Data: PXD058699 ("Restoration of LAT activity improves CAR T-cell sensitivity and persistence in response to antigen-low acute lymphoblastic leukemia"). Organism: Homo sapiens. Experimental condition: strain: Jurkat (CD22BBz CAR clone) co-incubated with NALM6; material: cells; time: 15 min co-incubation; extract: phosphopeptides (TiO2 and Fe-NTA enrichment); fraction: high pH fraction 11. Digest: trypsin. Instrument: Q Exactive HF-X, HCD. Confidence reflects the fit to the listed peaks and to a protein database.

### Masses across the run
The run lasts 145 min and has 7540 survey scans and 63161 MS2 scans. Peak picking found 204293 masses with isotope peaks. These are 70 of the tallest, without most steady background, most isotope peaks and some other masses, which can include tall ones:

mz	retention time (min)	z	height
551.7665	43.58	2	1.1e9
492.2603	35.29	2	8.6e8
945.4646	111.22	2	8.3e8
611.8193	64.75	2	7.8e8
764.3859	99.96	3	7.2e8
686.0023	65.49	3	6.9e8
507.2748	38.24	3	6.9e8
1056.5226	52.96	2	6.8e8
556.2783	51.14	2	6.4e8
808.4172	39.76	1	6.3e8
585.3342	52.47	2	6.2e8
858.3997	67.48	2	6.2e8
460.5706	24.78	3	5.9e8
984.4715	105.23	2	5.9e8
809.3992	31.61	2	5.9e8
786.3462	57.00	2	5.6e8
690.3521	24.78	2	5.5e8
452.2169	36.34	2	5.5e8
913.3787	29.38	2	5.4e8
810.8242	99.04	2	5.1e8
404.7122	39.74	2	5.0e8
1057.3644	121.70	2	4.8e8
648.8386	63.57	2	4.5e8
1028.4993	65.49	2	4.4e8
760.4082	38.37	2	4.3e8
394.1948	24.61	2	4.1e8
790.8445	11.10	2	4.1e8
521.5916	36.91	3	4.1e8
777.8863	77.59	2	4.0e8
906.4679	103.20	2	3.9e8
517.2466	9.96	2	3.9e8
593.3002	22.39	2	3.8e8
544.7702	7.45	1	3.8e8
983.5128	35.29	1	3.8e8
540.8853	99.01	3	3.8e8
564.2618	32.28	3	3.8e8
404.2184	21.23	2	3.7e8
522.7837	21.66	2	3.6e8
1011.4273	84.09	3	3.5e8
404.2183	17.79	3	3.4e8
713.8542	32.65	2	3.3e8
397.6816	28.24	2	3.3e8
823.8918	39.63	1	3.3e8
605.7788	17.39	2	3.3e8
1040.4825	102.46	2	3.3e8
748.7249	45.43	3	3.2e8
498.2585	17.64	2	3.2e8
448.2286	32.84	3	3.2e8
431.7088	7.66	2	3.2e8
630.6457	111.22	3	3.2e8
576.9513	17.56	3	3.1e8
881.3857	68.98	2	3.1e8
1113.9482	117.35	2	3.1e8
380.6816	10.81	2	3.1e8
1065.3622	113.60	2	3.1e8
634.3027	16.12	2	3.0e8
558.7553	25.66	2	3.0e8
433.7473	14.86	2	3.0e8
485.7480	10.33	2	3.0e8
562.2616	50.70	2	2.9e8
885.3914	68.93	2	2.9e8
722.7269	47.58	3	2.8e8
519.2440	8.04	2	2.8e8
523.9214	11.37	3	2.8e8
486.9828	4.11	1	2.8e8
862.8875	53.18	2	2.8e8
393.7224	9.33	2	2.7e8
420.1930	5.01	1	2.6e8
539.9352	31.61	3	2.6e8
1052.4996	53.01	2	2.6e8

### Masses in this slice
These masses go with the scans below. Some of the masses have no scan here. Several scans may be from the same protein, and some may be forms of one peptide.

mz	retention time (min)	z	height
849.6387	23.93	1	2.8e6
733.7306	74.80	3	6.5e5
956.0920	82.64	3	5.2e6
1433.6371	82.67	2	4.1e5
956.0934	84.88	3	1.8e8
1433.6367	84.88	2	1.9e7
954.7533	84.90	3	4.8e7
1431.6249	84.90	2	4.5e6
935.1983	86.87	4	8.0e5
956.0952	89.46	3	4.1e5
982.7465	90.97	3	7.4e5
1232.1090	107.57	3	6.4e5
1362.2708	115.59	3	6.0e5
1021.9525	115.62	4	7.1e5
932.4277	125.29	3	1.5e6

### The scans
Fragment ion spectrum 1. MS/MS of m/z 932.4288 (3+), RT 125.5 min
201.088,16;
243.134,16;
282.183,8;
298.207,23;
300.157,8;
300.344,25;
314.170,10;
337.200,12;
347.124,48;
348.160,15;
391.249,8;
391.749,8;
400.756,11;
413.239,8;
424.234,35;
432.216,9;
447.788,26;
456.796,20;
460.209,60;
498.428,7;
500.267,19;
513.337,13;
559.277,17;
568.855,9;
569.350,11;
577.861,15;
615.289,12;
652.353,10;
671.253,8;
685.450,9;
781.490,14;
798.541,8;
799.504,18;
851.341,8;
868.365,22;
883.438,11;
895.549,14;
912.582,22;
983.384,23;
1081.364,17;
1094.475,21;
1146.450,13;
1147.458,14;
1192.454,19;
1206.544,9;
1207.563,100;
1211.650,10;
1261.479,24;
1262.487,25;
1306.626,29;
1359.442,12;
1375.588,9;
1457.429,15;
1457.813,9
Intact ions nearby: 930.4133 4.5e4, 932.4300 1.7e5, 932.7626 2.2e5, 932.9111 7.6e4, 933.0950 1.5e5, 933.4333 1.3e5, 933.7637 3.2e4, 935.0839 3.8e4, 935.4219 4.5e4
Interpreted peaks:
- 298.207: y2 +FK[Label:2H(4)]
- 413.239: y3 +D
- 500.267: y4 +S
- 615.289: y5 +D
- 1457.429: y11
- 799.504: b8
- 912.582: b9 +L
- 456.796: b9++
- 513.337: b10++ +L
- 577.861: b11++ +E
- 1081.364: y9-H3PO4
- 1359.442: y11-H3PO4
- 781.490: b8-H2O
- 391.249: b8-H2O++
- 895.549: b9-NH3
- 447.788: b9-H2O++
- 568.855: b11-H2O++
- 569.350: b11-NH3++
- 282.183: int. PLA
- 300.157: int. ALD
- 314.170: int. LEA
Best match: QVK[Label:2H(4)]PLAASLLEALDYDS[Phospho]S[Phospho]DDSDFK[Label:2H(4)], 0.85
From: PHD finger protein 14 (PHF14, O94880)

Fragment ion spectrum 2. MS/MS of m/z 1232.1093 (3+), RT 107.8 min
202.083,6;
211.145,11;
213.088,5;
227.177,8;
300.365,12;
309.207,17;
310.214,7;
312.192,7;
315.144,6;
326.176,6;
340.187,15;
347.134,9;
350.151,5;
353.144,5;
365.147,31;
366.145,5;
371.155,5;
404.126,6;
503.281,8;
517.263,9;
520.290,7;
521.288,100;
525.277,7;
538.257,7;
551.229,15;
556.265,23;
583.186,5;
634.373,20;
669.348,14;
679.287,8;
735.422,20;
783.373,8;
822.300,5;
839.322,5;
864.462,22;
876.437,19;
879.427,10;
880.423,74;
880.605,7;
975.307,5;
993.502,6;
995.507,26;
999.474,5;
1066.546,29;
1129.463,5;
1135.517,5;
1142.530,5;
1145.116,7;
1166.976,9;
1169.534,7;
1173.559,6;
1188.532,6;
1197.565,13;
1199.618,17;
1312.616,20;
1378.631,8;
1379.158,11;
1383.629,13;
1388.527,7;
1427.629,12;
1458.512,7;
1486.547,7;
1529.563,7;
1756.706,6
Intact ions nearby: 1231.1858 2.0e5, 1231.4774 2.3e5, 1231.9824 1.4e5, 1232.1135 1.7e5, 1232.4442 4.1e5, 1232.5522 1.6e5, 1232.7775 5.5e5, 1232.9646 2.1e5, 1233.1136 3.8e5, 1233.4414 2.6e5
Interpreted peaks:
- 309.207: y3 +GTK[Label:2H(4)]
- 521.288: y5 +PD
- 634.373: y6 +L
- 735.422: y7 +T
- 864.462: y8 +E
- 995.507: y9 +M
- 1066.546: y10 +A
- 1312.616: y12 +DM
- 202.083: b2 +NS
- 365.147: b3 +Y
- 551.229: b4 +W
- 679.287: b5 +Q
- 839.322: b6 +C[Carbamidomethyl]
- 1458.512: b11
- 1529.563: b12 +A
- 503.281: y5-H2O
- 347.134: b3-H2O
- 822.300: b6-NH3
- 211.145: int. LP
- 213.088: int. PD
- 312.192: int. TLP
- 315.144: int. WQ
- 350.151: int. YW
- 371.155: int. PDGT
- 404.126: int. C[Carbamidomethyl]DQ
Best match: NSYWQC[Carbamidomethyl]SEC[Carbamidomethyl]DQAGS[Phospho]S[Phospho]DM[Oxidation]EADMAMETLPDGTK[Label:2H(4)], 0.90
From: PHD finger protein 14 (PHF14, O94880)

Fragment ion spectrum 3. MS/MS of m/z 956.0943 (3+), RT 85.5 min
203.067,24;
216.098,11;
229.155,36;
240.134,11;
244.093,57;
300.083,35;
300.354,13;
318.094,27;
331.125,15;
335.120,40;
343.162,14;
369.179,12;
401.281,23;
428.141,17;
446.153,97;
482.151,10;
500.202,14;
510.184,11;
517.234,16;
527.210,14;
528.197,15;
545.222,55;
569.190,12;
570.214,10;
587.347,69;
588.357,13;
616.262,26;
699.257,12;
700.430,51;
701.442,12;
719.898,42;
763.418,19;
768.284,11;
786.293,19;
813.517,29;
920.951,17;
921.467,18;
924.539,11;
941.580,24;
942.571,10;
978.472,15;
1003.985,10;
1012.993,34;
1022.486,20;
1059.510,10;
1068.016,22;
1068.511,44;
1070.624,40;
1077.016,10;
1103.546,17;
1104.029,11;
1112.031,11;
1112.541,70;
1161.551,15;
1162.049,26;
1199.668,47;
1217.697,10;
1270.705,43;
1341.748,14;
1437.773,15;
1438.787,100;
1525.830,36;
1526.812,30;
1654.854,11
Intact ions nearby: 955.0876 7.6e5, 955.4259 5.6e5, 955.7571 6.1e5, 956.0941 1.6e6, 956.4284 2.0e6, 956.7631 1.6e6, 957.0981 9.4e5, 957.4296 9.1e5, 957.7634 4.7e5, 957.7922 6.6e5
Interpreted peaks:
- 401.281: y3 +HIK[Label:2H(4)]
- 587.347: y5 +GE
- 700.430: y6 +L
- 813.517: y7 +L
- 941.580: y8 +Q
- 1070.624: y9 +E
- 1199.668: y10 +E
- 1270.705: y11 +A
- 1341.748: y12 +A
- 1438.787: y13 +P
- 719.898: y13++
- 1525.830: y14 +S
- 763.418: y14++
- 1654.854: y15 +E
- 920.951: y17++ +GE
- 978.472: y18++ +D
- 203.067: b2 +DS
- 318.094: b3 +D
- 446.153: b4 +Q
- 545.222: b5 +V
- 616.262: b6 +A
- 924.539: y8-NH3
- 1012.993: y19-H3PO4++
- 1077.016: y20-H3PO4++
- 1112.541: y21-H3PO4++
- 1162.049: y22-H3PO4++
- 300.083: b3-H2O
- 428.141: b4-H2O
- 527.210: b5-H2O
- 528.197: b5-NH3
- 216.098: int. DQ-CO
- 240.134: int. PAA
- 244.093: int. DQ
- 331.125: int. SDQ
- 343.162: int. DQV
- 369.179: int. PAAE
Best match: DSDQVAQS[Phospho]DGEESPAAEEQLLGEHIK[Label:2H(4)], 0.98
From: Protein transport protein Sec31A (SEC31A, O94979)

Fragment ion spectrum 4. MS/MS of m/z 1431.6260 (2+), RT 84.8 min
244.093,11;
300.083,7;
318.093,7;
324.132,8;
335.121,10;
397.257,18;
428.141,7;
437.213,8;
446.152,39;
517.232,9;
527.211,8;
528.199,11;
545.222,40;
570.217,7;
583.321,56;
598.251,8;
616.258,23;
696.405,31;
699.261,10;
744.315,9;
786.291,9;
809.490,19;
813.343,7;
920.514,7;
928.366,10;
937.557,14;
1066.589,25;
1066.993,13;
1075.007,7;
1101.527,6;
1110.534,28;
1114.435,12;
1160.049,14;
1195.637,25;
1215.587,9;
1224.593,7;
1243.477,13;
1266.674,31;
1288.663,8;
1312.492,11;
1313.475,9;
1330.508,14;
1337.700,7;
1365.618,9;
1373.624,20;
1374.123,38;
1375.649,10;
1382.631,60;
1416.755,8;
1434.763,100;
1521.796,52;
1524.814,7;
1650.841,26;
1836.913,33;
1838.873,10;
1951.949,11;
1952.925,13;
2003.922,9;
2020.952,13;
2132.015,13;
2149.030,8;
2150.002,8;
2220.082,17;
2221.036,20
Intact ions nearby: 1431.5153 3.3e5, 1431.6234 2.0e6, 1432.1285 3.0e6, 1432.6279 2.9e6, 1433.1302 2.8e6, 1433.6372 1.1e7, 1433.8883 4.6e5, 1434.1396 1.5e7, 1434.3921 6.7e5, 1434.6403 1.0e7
Relative to scan 3, the neutral mass is about 4.02 Da lighter. The peaks in common include that scan's b3, b4, b5 and b6. Shifted by that mass: scan 3's y3 to 397.257, y5 to 583.321, y6 to 696.405, y7 to 809.490, y8 to 937.557.
Interpreted peaks:
- 397.257: y3 +HIK
- 583.321: y5 +GE
- 696.405: y6 +L
- 809.490: y7 +L
- 937.557: y8 +Q
- 1066.589: y9 +E
- 1195.637: y10 +E
- 1266.674: y11 +A
- 1337.700: y12 +A
- 1434.763: y13 +P
- 1521.796: y14 +S
- 1650.841: y15 +E
- 1836.913: y17 +GE
- 1951.949: y18 +D
- 1374.123: y25++
- 318.093: b3 +DSD
- 446.152: b4 +Q
- 545.222: b5 +V
- 616.258: b6 +A
- 744.315: b7 +Q
- 920.514: y8-NH3
- 1416.755: y13-H2O
- 2020.952: y19-H3PO4
- 2149.030: y20-H3PO4
- 1075.007: y20-H3PO4++
- 1110.534: y21-H3PO4++
- 1160.049: y22-H3PO4++
- 300.083: b3-H2O
- 428.141: b4-H2O
- 527.211: b5-H2O
- 528.199: b5-NH3
- 598.251: b6-H2O
- 813.343: b8-H3PO4
- 928.366: b9-H3PO4
- 1114.435: b11-H3PO4
- 1243.477: b12-H3PO4
- 1330.508: b13-H3PO4
- 1382.631: p-H3PO4++
- 244.093: int. DQ
- 324.132: int. GEH
- 437.213: int. LGEH
Best match: DSDQVAQS[Phospho]DGEESPAAEEQLLGEHIK, 0.99
From: Protein transport protein Sec31A (SEC31A, O94979)

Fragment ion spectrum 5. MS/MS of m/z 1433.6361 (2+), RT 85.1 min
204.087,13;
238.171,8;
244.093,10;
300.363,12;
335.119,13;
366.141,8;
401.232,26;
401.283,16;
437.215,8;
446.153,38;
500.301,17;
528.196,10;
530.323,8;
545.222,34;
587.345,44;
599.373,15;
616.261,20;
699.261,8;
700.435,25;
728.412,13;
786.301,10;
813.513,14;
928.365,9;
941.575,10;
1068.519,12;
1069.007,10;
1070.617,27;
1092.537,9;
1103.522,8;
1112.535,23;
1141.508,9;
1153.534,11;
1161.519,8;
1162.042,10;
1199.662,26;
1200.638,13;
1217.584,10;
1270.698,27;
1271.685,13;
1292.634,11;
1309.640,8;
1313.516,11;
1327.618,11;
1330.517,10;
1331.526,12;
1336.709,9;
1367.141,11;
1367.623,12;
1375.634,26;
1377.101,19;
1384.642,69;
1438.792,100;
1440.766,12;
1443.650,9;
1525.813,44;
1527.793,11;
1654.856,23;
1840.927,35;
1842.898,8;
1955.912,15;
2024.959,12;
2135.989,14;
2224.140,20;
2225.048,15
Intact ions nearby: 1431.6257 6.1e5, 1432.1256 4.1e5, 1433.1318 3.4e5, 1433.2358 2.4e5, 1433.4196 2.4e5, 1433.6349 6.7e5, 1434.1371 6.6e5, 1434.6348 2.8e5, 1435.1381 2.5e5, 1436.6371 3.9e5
The same neutral mass as scan 3, at another charge and at about the same time. Shared peaks include scan 3's y7, y8, y9, y10, y11, y13, y14 and y15.
Interpreted peaks:
- 401.283: y3 +HIK[Label:2H(4)]
- 530.323: y4 +E
- 587.345: y5 +G
- 700.435: y6 +L
- 813.513: y7 +L
- 941.575: y8 +Q
- 1070.617: y9 +E
- 1199.662: y10 +E
- 1270.698: y11 +A
- 1438.792: y13 +PA
- 1525.813: y14 +S
- 1654.856: y15 +E
- 1840.927: y17 +GE
- 1161.519: y21++
- 446.153: b4
- 545.222: b5 +V
- 616.261: b6 +A
- 2024.959: y19-H3PO4
- 1112.535: y21-H3PO4++
- 1367.623: y25-NH3++
- 528.196: b5-NH3
- 928.365: b9-H3PO4
- 1330.517: b13-H3PO4
- 1384.642: p-H3PO4++
- 244.093: int. DQ
- 437.215: int. LGEH
- 1331.526: b13-H3PO4 iso1
Best match: DSDQVAQS[Phospho]DGEESPAAEEQLLGEHIK[Label:2H(4)], 0.99
From: Protein transport protein Sec31A (SEC31A, O94979)

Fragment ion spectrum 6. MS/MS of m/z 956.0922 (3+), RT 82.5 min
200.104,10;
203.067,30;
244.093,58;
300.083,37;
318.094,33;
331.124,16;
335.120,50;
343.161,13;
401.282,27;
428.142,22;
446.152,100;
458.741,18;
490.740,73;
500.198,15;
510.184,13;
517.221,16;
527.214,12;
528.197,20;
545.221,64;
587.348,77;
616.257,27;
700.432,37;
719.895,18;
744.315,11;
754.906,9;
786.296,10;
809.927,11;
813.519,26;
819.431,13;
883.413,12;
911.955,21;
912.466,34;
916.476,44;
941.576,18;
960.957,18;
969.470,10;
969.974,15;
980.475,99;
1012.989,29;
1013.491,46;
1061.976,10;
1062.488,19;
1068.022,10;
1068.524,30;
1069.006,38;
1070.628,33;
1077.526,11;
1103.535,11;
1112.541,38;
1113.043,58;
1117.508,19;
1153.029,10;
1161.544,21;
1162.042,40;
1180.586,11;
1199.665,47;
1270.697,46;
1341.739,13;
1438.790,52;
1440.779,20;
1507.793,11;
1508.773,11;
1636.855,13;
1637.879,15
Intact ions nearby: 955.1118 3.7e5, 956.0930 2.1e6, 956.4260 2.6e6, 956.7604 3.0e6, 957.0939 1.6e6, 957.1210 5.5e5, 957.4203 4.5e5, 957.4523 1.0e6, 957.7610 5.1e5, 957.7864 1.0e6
The same neutral mass as scan 5, in a different charge state, but 3 min earlier. A modification may sit on another residue here, which would move the fragments between the two sites. Shared peaks include that scan's y6, y7, y8, y9, y10, y11, y13 and y21++.
Interpreted peaks:
- 401.282: y3 +HIK[Label:2H(4)]
- 587.348: y5 +GE
- 700.432: y6 +L
- 813.519: y7 +L
- 941.576: y8 +Q
- 1070.628: y9 +E
- 1199.665: y10 +E
- 1270.697: y11 +A
- 1341.739: y12 +A
- 1438.790: y13 +P
- 719.895: y13++
- 960.957: y17++
- 1061.976: y19++ +SD
- 1161.544: y21++ +AQ
- 203.067: b2 +DS
- 318.094: b3 +D
- 446.152: b4 +Q
- 545.221: b5 +V
- 616.257: b6 +A
- 744.315: b7 +Q
- 1507.793: y14-H3PO4
- 1636.855: y15-H3PO4
- 911.955: y17-H3PO4++
- 969.470: y18-H3PO4++
- 1012.989: y19-H3PO4++
- 1117.508: y20-NH3++
- 1112.541: y21-H3PO4++
- 1153.029: y21-NH3++
- 300.083: b3-H2O
- 428.142: b4-H2O
- 527.214: b5-H2O
- 528.197: b5-NH3
- 200.104: int. AQ
- 244.093: int. DQ
- 331.124: int. SDQ
- 343.161: int. DQV
- 969.974: y18-H3PO4++ iso1
- 1013.491: y19-H3PO4++ iso1
- 1062.488: y19++ iso1
- 1113.043: y21-H3PO4++ iso1
- 1162.042: y21++ iso1
Best match: DSDQVAQSDGEES[Phospho]PAAEEQLLGEHIK[Label:2H(4)], 0.99
From: Protein transport protein Sec31A (SEC31A, O94979)

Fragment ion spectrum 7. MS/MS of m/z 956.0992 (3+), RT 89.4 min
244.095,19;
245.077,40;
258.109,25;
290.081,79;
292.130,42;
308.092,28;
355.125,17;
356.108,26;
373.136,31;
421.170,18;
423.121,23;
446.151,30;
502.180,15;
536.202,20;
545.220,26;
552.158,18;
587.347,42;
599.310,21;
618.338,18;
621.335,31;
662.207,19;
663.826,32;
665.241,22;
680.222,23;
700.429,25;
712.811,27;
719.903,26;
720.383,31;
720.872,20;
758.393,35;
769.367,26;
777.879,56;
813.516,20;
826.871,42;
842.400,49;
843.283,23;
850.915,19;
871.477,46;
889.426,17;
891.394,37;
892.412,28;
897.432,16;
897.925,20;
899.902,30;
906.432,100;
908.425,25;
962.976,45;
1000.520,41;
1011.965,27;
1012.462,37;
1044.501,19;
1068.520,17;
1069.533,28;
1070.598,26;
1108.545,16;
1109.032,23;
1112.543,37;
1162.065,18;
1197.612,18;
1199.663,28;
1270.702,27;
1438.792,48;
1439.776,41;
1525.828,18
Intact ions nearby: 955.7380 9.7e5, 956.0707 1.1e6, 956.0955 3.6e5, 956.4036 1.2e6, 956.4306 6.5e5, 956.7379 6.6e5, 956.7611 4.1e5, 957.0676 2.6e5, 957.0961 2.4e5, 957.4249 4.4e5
Same precursor as scan 3, but 4 min later. Recurring here: scan 3's y5, y6, y7, y10, y11, y13, y13++ and y14.
Interpreted peaks:
- 587.347: y5
- 700.429: y6 +L
- 813.516: y7 +L
- 1070.598: y9 +EQ
- 1199.663: y10 +E
- 1270.702: y11 +A
- 1438.792: y13 +PA
- 719.903: y13++
- 1525.828: y14 +S
- 446.151: b4
- 545.220: b5 +V
- 1112.543: y21-H3PO4++
- 1162.065: y22-H3PO4++
Best match: DSDQVAQS[Phospho]DGEESPAAEEQLLGEHIK[Label:2H(4)], 0.50 / DSDQVAQSDGEES[Phospho]PAAEEQLLGEHIK[Label:2H(4)], 0.40
Same sequence; the site is what is uncertain.
From: Protein transport protein Sec31A (SEC31A, O94979)

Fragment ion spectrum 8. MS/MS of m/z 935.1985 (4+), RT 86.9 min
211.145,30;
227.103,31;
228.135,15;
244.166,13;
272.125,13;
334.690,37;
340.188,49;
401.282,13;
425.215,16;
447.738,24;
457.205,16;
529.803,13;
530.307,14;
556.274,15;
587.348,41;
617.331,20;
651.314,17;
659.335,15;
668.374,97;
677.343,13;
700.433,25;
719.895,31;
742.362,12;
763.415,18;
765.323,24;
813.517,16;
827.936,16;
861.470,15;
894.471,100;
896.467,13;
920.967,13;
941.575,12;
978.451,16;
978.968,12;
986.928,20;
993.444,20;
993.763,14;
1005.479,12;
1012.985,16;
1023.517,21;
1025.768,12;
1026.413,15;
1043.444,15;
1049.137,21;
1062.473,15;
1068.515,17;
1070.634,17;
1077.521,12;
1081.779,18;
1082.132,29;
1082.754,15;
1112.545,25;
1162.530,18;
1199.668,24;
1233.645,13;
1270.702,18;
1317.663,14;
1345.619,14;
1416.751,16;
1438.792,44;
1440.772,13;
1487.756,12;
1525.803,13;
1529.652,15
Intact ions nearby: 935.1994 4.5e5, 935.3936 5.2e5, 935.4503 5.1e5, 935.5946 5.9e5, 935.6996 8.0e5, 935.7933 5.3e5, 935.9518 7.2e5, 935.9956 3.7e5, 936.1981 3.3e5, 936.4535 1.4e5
Compared with scan 3, the neutral mass is about 871.50 Da heavier. Shared peaks include scan 3's y7, y8, y10, y11, y13, y13++, y14++ and y17++. Moved by the same mass: scan 3's b4 to 1317.663 (b13 here), b6 to 1487.756 (b15 here).
Interpreted peaks:
- 401.282: y3 +HIK[Label:2H(4)]
- 587.348: y5 +GE
- 700.433: y6 +L
- 813.517: y7 +L
- 941.575: y8 +Q
- 1199.668: y10 +EE
- 1270.702: y11 +A
- 1438.792: y13 +PA
- 719.895: y13++
- 763.415: y14++ +S
- 827.936: y15++ +E
- 920.967: y17++ +GE
- 272.125: b3 +VDG
- 457.205: b5 +AN
- 556.274: b6 +V
- 1317.663: b13
- 659.335: b13++
- 1487.756: b15 +VA
- 1012.985: y19-H3PO4++
- 1112.545: y21-H3PO4++
Best match: VDGANVALK[Label:2H(4)]DSDQVAQS[Phospho]DGEESPAAEEQLLGEHIK[Label:2H(4)], 0.99
From: Protein transport protein Sec31A (SEC31A, O94979)

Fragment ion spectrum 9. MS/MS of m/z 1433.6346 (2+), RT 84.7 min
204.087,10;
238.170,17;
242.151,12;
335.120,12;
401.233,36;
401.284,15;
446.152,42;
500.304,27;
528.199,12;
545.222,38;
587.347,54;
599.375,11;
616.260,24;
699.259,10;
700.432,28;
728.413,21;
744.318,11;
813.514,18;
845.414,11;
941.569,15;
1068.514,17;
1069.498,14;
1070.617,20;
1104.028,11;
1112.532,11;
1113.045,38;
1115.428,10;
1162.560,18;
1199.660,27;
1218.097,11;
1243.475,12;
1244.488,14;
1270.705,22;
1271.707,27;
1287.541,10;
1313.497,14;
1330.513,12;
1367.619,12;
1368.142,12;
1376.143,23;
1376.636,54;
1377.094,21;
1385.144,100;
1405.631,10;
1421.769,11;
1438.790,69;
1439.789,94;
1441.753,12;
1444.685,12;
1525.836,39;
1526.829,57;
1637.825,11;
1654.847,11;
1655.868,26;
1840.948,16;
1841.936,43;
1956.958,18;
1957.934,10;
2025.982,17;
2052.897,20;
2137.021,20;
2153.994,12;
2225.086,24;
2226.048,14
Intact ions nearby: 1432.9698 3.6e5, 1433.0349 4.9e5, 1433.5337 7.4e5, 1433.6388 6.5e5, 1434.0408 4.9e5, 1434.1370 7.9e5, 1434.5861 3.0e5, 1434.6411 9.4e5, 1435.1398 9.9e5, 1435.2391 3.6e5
Same neutral mass as scan 6, at another charge, but 2 min later. A modification may sit on another residue here, which would move the fragments between the two sites. The peaks in common include that scan's y5, y6, y7, y8, y9, y10, y11 and y13.
Interpreted peaks:
- 401.284: y3 +HIK[Label:2H(4)]
- 587.347: y5 +GE
- 700.432: y6 +L
- 813.514: y7 +L
- 941.569: y8 +Q
- 1070.617: y9 +E
- 1199.660: y10 +E
- 1270.705: y11 +A
- 1438.790: y13 +PA
- 1525.836: y14 +S
- 1654.847: y15 +E
- 1840.948: y17 +GE
- 1376.143: y25++
- 446.152: b4
- 545.222: b5 +V
- 616.260: b6 +A
- 744.318: b7 +Q
- 1421.769: y13-NH3
- 1637.825: y15-NH3
- 1112.532: y21-H3PO4++
- 1367.619: y25-NH3++
- 528.199: b5-NH3
- 1243.475: b12-H3PO4
- 1330.513: b13-H3PO4
- 1244.488: b12-H3PO4 iso1
- 1271.707: y11 iso1
- 1376.636: y25++ iso1
- 1439.789: y13 iso1
- 1526.829: y14 iso1
Best match: DSDQVAQS[Phospho]DGEESPAAEEQLLGEHIK[Label:2H(4)], 0.95
From: Protein transport protein Sec31A (SEC31A, O94979)

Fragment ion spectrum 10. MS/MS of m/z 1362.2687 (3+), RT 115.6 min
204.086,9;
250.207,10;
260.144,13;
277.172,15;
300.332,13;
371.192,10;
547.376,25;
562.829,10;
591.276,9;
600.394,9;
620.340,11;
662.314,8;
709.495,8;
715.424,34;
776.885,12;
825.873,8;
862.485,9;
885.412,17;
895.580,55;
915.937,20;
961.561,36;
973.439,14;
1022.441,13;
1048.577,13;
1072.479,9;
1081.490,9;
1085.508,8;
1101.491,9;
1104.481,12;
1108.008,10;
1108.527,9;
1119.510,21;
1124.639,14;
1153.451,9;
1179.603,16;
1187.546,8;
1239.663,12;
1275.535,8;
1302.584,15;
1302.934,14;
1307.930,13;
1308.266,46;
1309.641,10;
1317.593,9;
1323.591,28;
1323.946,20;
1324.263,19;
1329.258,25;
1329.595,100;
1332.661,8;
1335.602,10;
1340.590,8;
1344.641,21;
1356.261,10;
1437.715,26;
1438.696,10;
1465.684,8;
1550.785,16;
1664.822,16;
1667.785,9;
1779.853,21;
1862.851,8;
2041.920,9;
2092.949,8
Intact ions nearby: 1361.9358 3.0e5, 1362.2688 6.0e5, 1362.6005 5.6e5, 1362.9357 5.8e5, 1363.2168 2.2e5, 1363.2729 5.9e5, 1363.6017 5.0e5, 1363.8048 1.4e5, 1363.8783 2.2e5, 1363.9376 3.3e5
Interpreted peaks:
- 250.207: y2 +VK[Label:2H(4)]
- 547.376: y5 +PTV
- 709.495: y6 +R[Label:13C(6)]
- 895.580: y7 +W
- 1124.639: y9 +ND
- 562.829: y9++
- 1239.663: y10 +D
- 620.340: y10++
- 825.873: y13++ +S[Phospho]ED
- 1022.441: y16++ +DYD
- 1153.451: y18++ +M[Oxidation]D
- 277.172: b2 +NR[Label:13C(6)]
- 600.394: b5 +PLL
- 715.424: b6 +D
- 862.485: b7 +F
- 961.561: b8 +V
- 1048.577: b9 +S
- 1437.715: b12 +MEE
- 1550.785: b13 +L
- 1664.822: b14 +N
- 1779.853: b15 +D
- 2041.920: b17 +M[Oxidation]D
- 776.885: y13-H3PO4++
- 1667.785: y14-H3PO4
- 915.937: y15-H3PO4++
- 973.439: y16-H3PO4++
- 1104.481: y18-H3PO4++
- 1275.535: y21-H3PO4++
- 260.144: b2-NH3
- 2092.949: b18-CH4SO
- 1329.595: p-H3PO4+++
- 1356.261: p-H2O+++
Best match: NR[Label:13C(6)]PLLDFVSMEELNDM[Oxidation]DDYDS[Phospho]EDDNDWR[Label:13C(6)]PTVVK[Label:2H(4)], 0.99
From: PHD finger protein 14 (PHF14, O94880)

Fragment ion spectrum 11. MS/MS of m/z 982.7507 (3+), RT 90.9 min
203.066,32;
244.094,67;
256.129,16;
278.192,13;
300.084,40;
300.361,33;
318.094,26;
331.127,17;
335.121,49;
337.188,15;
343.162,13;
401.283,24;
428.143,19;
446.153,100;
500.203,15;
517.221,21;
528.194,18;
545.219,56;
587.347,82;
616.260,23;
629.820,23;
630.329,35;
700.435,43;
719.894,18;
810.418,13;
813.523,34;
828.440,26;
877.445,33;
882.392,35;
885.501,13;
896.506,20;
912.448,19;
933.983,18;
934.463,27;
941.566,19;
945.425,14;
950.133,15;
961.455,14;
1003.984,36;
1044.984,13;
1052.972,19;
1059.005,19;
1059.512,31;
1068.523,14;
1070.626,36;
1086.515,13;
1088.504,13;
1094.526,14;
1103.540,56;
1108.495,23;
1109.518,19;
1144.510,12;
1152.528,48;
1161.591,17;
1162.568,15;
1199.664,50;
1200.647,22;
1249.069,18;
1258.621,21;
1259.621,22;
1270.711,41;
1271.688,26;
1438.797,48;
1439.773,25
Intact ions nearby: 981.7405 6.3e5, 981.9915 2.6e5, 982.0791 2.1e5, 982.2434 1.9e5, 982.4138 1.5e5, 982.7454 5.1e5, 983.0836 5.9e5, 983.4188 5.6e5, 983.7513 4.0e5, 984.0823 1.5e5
Against scan 3, the neutral mass is about 79.97 Da heavier. Recurring here: scan 3's y6, y7, y8, y9, y10, y11, y13 and y13++.
Interpreted peaks:
- 401.283: y3 +HIK[Label:2H(4)]
- 587.347: y5 +GE
- 700.435: y6 +L
- 813.523: y7 +L
- 941.566: y8 +Q
- 1070.626: y9 +E
- 1199.664: y10 +E
- 1270.711: y11 +A
- 1438.797: y13 +PA
- 719.894: y13++
- 203.066: b2 +DS
- 318.094: b3 +D
- 446.153: b4 +Q
- 545.219: b5 +V
- 616.260: b6 +A
- 1052.972: y19-H3PO4++
- 1152.528: y21-H3PO4++
- 300.084: b3-H2O
- 428.143: b4-H2O
- 528.194: b5-NH3
- 244.094: int. DQ
- 331.127: int. SDQ
- 343.162: int. DQV
Best match: DSDQVAQS[Phospho]DGEES[Phospho]PAAEEQLLGEHIK[Label:2H(4)], 0.99
From: Protein transport protein Sec31A (SEC31A, O94979)

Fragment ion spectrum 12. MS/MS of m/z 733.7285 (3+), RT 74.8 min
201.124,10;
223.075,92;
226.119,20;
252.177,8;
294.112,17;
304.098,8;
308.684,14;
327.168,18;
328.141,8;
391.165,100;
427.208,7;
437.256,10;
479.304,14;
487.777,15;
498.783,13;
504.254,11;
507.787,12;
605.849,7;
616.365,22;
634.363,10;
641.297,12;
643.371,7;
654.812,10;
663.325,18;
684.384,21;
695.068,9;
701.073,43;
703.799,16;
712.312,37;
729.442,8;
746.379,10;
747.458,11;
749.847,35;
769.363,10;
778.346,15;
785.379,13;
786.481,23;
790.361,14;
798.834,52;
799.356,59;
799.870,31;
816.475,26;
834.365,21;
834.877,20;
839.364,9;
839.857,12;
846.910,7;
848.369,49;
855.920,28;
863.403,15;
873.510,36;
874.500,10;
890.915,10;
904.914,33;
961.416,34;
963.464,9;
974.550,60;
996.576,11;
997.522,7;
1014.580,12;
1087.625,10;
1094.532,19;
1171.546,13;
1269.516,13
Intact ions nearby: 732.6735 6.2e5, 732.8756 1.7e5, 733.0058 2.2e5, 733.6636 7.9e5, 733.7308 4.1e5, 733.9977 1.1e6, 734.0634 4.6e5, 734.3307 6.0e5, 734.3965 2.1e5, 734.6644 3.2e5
Interpreted peaks:
- 252.177: y2 +AR[Label:13C(6)]
- 479.304: y4 +NI
- 616.365: y5 +H
- 308.684: y5++
- 729.442: y6 +L
- 786.481: y7 +G
- 873.510: y8 +S
- 437.256: y8++
- 974.550: y9 +T
- 487.777: y9++
- 1087.625: y10 +I
- 643.371: y12++ +PT
- 634.363: b5
- 747.458: b6 +L
- 816.475: b7-H3PO4
- 1014.580: b9-H3PO4
- 1094.532: b9-H2O
- 507.787: b9-H3PO4++
- 701.073: p-H3PO4+++
Best match: LR[Label:13C(6)]EQTLS[Phospho]PTITSGLHNIAR[Label:13C(6)], 0.99
From: Protein transport protein Sec31A (SEC31A, O94979)

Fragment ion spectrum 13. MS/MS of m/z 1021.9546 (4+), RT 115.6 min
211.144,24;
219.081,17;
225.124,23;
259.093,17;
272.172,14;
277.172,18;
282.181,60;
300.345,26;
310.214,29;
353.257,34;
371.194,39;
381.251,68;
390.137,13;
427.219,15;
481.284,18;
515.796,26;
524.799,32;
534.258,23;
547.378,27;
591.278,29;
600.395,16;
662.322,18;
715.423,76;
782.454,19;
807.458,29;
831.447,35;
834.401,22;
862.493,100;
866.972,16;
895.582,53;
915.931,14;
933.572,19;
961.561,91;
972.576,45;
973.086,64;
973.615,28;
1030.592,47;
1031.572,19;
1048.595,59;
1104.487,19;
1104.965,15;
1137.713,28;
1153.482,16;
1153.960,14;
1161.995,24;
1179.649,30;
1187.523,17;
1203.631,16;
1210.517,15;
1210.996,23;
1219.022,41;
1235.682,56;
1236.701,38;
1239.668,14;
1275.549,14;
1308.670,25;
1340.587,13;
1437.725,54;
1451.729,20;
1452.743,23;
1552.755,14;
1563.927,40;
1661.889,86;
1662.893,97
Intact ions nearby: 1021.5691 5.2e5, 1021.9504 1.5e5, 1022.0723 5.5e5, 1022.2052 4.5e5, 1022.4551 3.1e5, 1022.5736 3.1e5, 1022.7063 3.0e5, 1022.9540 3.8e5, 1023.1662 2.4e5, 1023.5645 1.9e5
Same neutral mass as scan 10, in a different charge state and at about the same time. Recurring here: that scan's b6, b7, b8, b9, b12, y5, y7 and y10.
Interpreted peaks:
- 547.378: y5
- 895.582: y7 +WR[Label:13C(6)]
- 1239.668: y10 +DND
- 1153.482: y18++
- 1210.996: y19++ +D
- 277.172: b2 +NR[Label:13C(6)]
- 600.395: b5 +PLL
- 715.423: b6 +D
- 862.493: b7 +F
- 961.561: b8 +V
- 481.284: b8++
- 1048.595: b9 +S
- 524.799: b9++
- 1179.649: b10 +M
- 1308.670: b11 +E
- 1437.725: b12 +E
- 1552.755: y13-H3PO4
- 834.401: y14-H3PO4++
- 915.931: y15-H3PO4++
- 1104.487: y18-H3PO4++
- 1161.995: y19-H3PO4++
- 1219.022: y20-H3PO4++
- 1275.549: y21-H3PO4++
- 1030.592: b9-H2O
- 1031.572: b9-NH3
- 515.796: b9-H2O++
- 933.572: a8
- 211.144: int. PL
- 219.081: int. SM
- 259.093: int. EE
- 390.137: int. MEE
Best match: NR[Label:13C(6)]PLLDFVSMEELNDM[Oxidation]DDYDS[Phospho]EDDNDWR[Label:13C(6)]PTVVK[Label:2H(4)], 0.99
From: PHD finger protein 14 (PHF14, O94880)

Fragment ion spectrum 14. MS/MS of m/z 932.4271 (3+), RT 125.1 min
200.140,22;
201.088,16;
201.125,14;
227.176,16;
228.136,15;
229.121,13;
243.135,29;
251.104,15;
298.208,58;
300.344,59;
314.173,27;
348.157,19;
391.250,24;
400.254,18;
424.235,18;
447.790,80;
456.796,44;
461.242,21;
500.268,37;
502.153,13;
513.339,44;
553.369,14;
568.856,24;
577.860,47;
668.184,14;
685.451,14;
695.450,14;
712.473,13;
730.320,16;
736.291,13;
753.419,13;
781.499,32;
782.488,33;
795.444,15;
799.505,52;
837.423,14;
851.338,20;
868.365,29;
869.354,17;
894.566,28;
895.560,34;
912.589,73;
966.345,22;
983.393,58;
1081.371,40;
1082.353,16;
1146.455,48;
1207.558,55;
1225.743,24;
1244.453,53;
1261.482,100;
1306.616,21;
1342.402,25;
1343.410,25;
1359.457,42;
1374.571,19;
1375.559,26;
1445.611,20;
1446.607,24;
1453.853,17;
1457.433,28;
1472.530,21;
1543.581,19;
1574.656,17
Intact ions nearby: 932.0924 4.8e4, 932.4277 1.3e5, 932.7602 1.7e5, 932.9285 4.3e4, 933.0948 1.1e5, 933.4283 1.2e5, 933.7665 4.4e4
Same precursor as scan 1 and at about the same time. The peaks in common include that scan's b8, b9, b9++, b10++, b11++, y2, y4 and y11.
Interpreted peaks:
- 298.208: y2 +FK[Label:2H(4)]
- 500.268: y4 +SD
- 730.320: y6 +DD
- 1342.402: y10
- 1457.433: y11 +D
- 228.136: b2 +QV
- 712.473: b7
- 799.505: b8 +S
- 400.254: b8++
- 912.589: b9 +L
- 456.796: b9++
- 513.339: b10++ +L
- 577.860: b11++ +E
- 1225.743: b12 +A
- 1453.853: b14 +LD
- 966.345: y8-H3PO4
- 1081.371: y9-H3PO4
- 1244.453: y10-H3PO4
- 1359.457: y11-H3PO4
- 1472.530: y12-H3PO4
- 1543.581: y13-H3PO4
- 553.369: b5-NH3
- 695.450: b7-NH3
- 781.499: b8-H2O
- 391.250: b8-H2O++
- 894.566: b9-H2O
- 895.560: b9-NH3
- 447.790: b9-H2O++
- 568.856: b11-H2O++
- 200.140: a2
- 201.088: int. EA
- 201.125: int. SL
- 227.176: int. LL
- 229.121: int. LD
- 243.135: int. LE
- 314.173: int. LEA
- 1343.410: y10 iso1
Best match: QVK[Label:2H(4)]PLAASLLEALDYDS[Phospho]S[Phospho]DDSDFK[Label:2H(4)], 0.99
From: PHD finger protein 14 (PHF14, O94880)

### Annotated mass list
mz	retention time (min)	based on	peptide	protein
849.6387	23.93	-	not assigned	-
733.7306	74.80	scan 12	LR[Label:13C(6)]EQTLS[Phospho]PTITSGLHNIAR[Label:13C(6)]	SEC31A
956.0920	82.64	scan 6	DSDQVAQSDGEES[Phospho]PAAEEQLLGEHIK[Label:2H(4)]	SEC31A
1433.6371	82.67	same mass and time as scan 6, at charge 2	DSDQVAQSDGEES[Phospho]PAAEEQLLGEHIK[Label:2H(4)]	SEC31A
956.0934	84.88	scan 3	DSDQVAQS[Phospho]DGEESPAAEEQLLGEHIK[Label:2H(4)]	SEC31A
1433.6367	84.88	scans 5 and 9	DSDQVAQS[Phospho]DGEESPAAEEQLLGEHIK[Label:2H(4)]	SEC31A
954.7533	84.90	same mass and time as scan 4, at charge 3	DSDQVAQS[Phospho]DGEESPAAEEQLLGEHIK	SEC31A
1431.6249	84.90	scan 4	DSDQVAQS[Phospho]DGEESPAAEEQLLGEHIK	SEC31A
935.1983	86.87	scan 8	VDGANVALK[Label:2H(4)]DSDQVAQS[Phospho]DGEESPAAEEQLLGEHIK[Label:2H(4)]	SEC31A
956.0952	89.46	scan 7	DSDQVAQS[Phospho]DGEESPAAEEQLLGEHIK[Label:2H(4)] (site uncertain)	SEC31A
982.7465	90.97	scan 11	DSDQVAQS[Phospho]DGEES[Phospho]PAAEEQLLGEHIK[Label:2H(4)]	SEC31A
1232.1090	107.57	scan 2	NSYWQC[Carbamidomethyl]SEC[Carbamidomethyl]DQAGS[Phospho]S[Phospho]DM[Oxidation]EADMAMETLPDGTK[Label:2H(4)]	PHF14
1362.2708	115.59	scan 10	NR[Label:13C(6)]PLLDFVSMEELNDM[Oxidation]DDYDS[Phospho]EDDNDWR[Label:13C(6)]PTVVK[Label:2H(4)]	PHF14
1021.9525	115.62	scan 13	NR[Label:13C(6)]PLLDFVSMEELNDM[Oxidation]DDYDS[Phospho]EDDNDWR[Label:13C(6)]PTVVK[Label:2H(4)]	PHF14
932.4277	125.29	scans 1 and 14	QVK[Label:2H(4)]PLAASLLEALDYDS[Phospho]S[Phospho]DDSDFK[Label:2H(4)]	PHF14

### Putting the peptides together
- Scans 1, 2, 10, 13 and 14: 3 peptides of PHD finger protein 14 (PHF14, O94880). These scans cover residues 9-32, 188-220 and 768-798 of its 948 residues.
- Scans 3, 4, 5, 6, 7, 8, 9, 11 and 12: 3 peptides of Protein transport protein Sec31A (SEC31A, O94979). These scans cover residues 511-545 and 1157-1175 of its 1220 residues.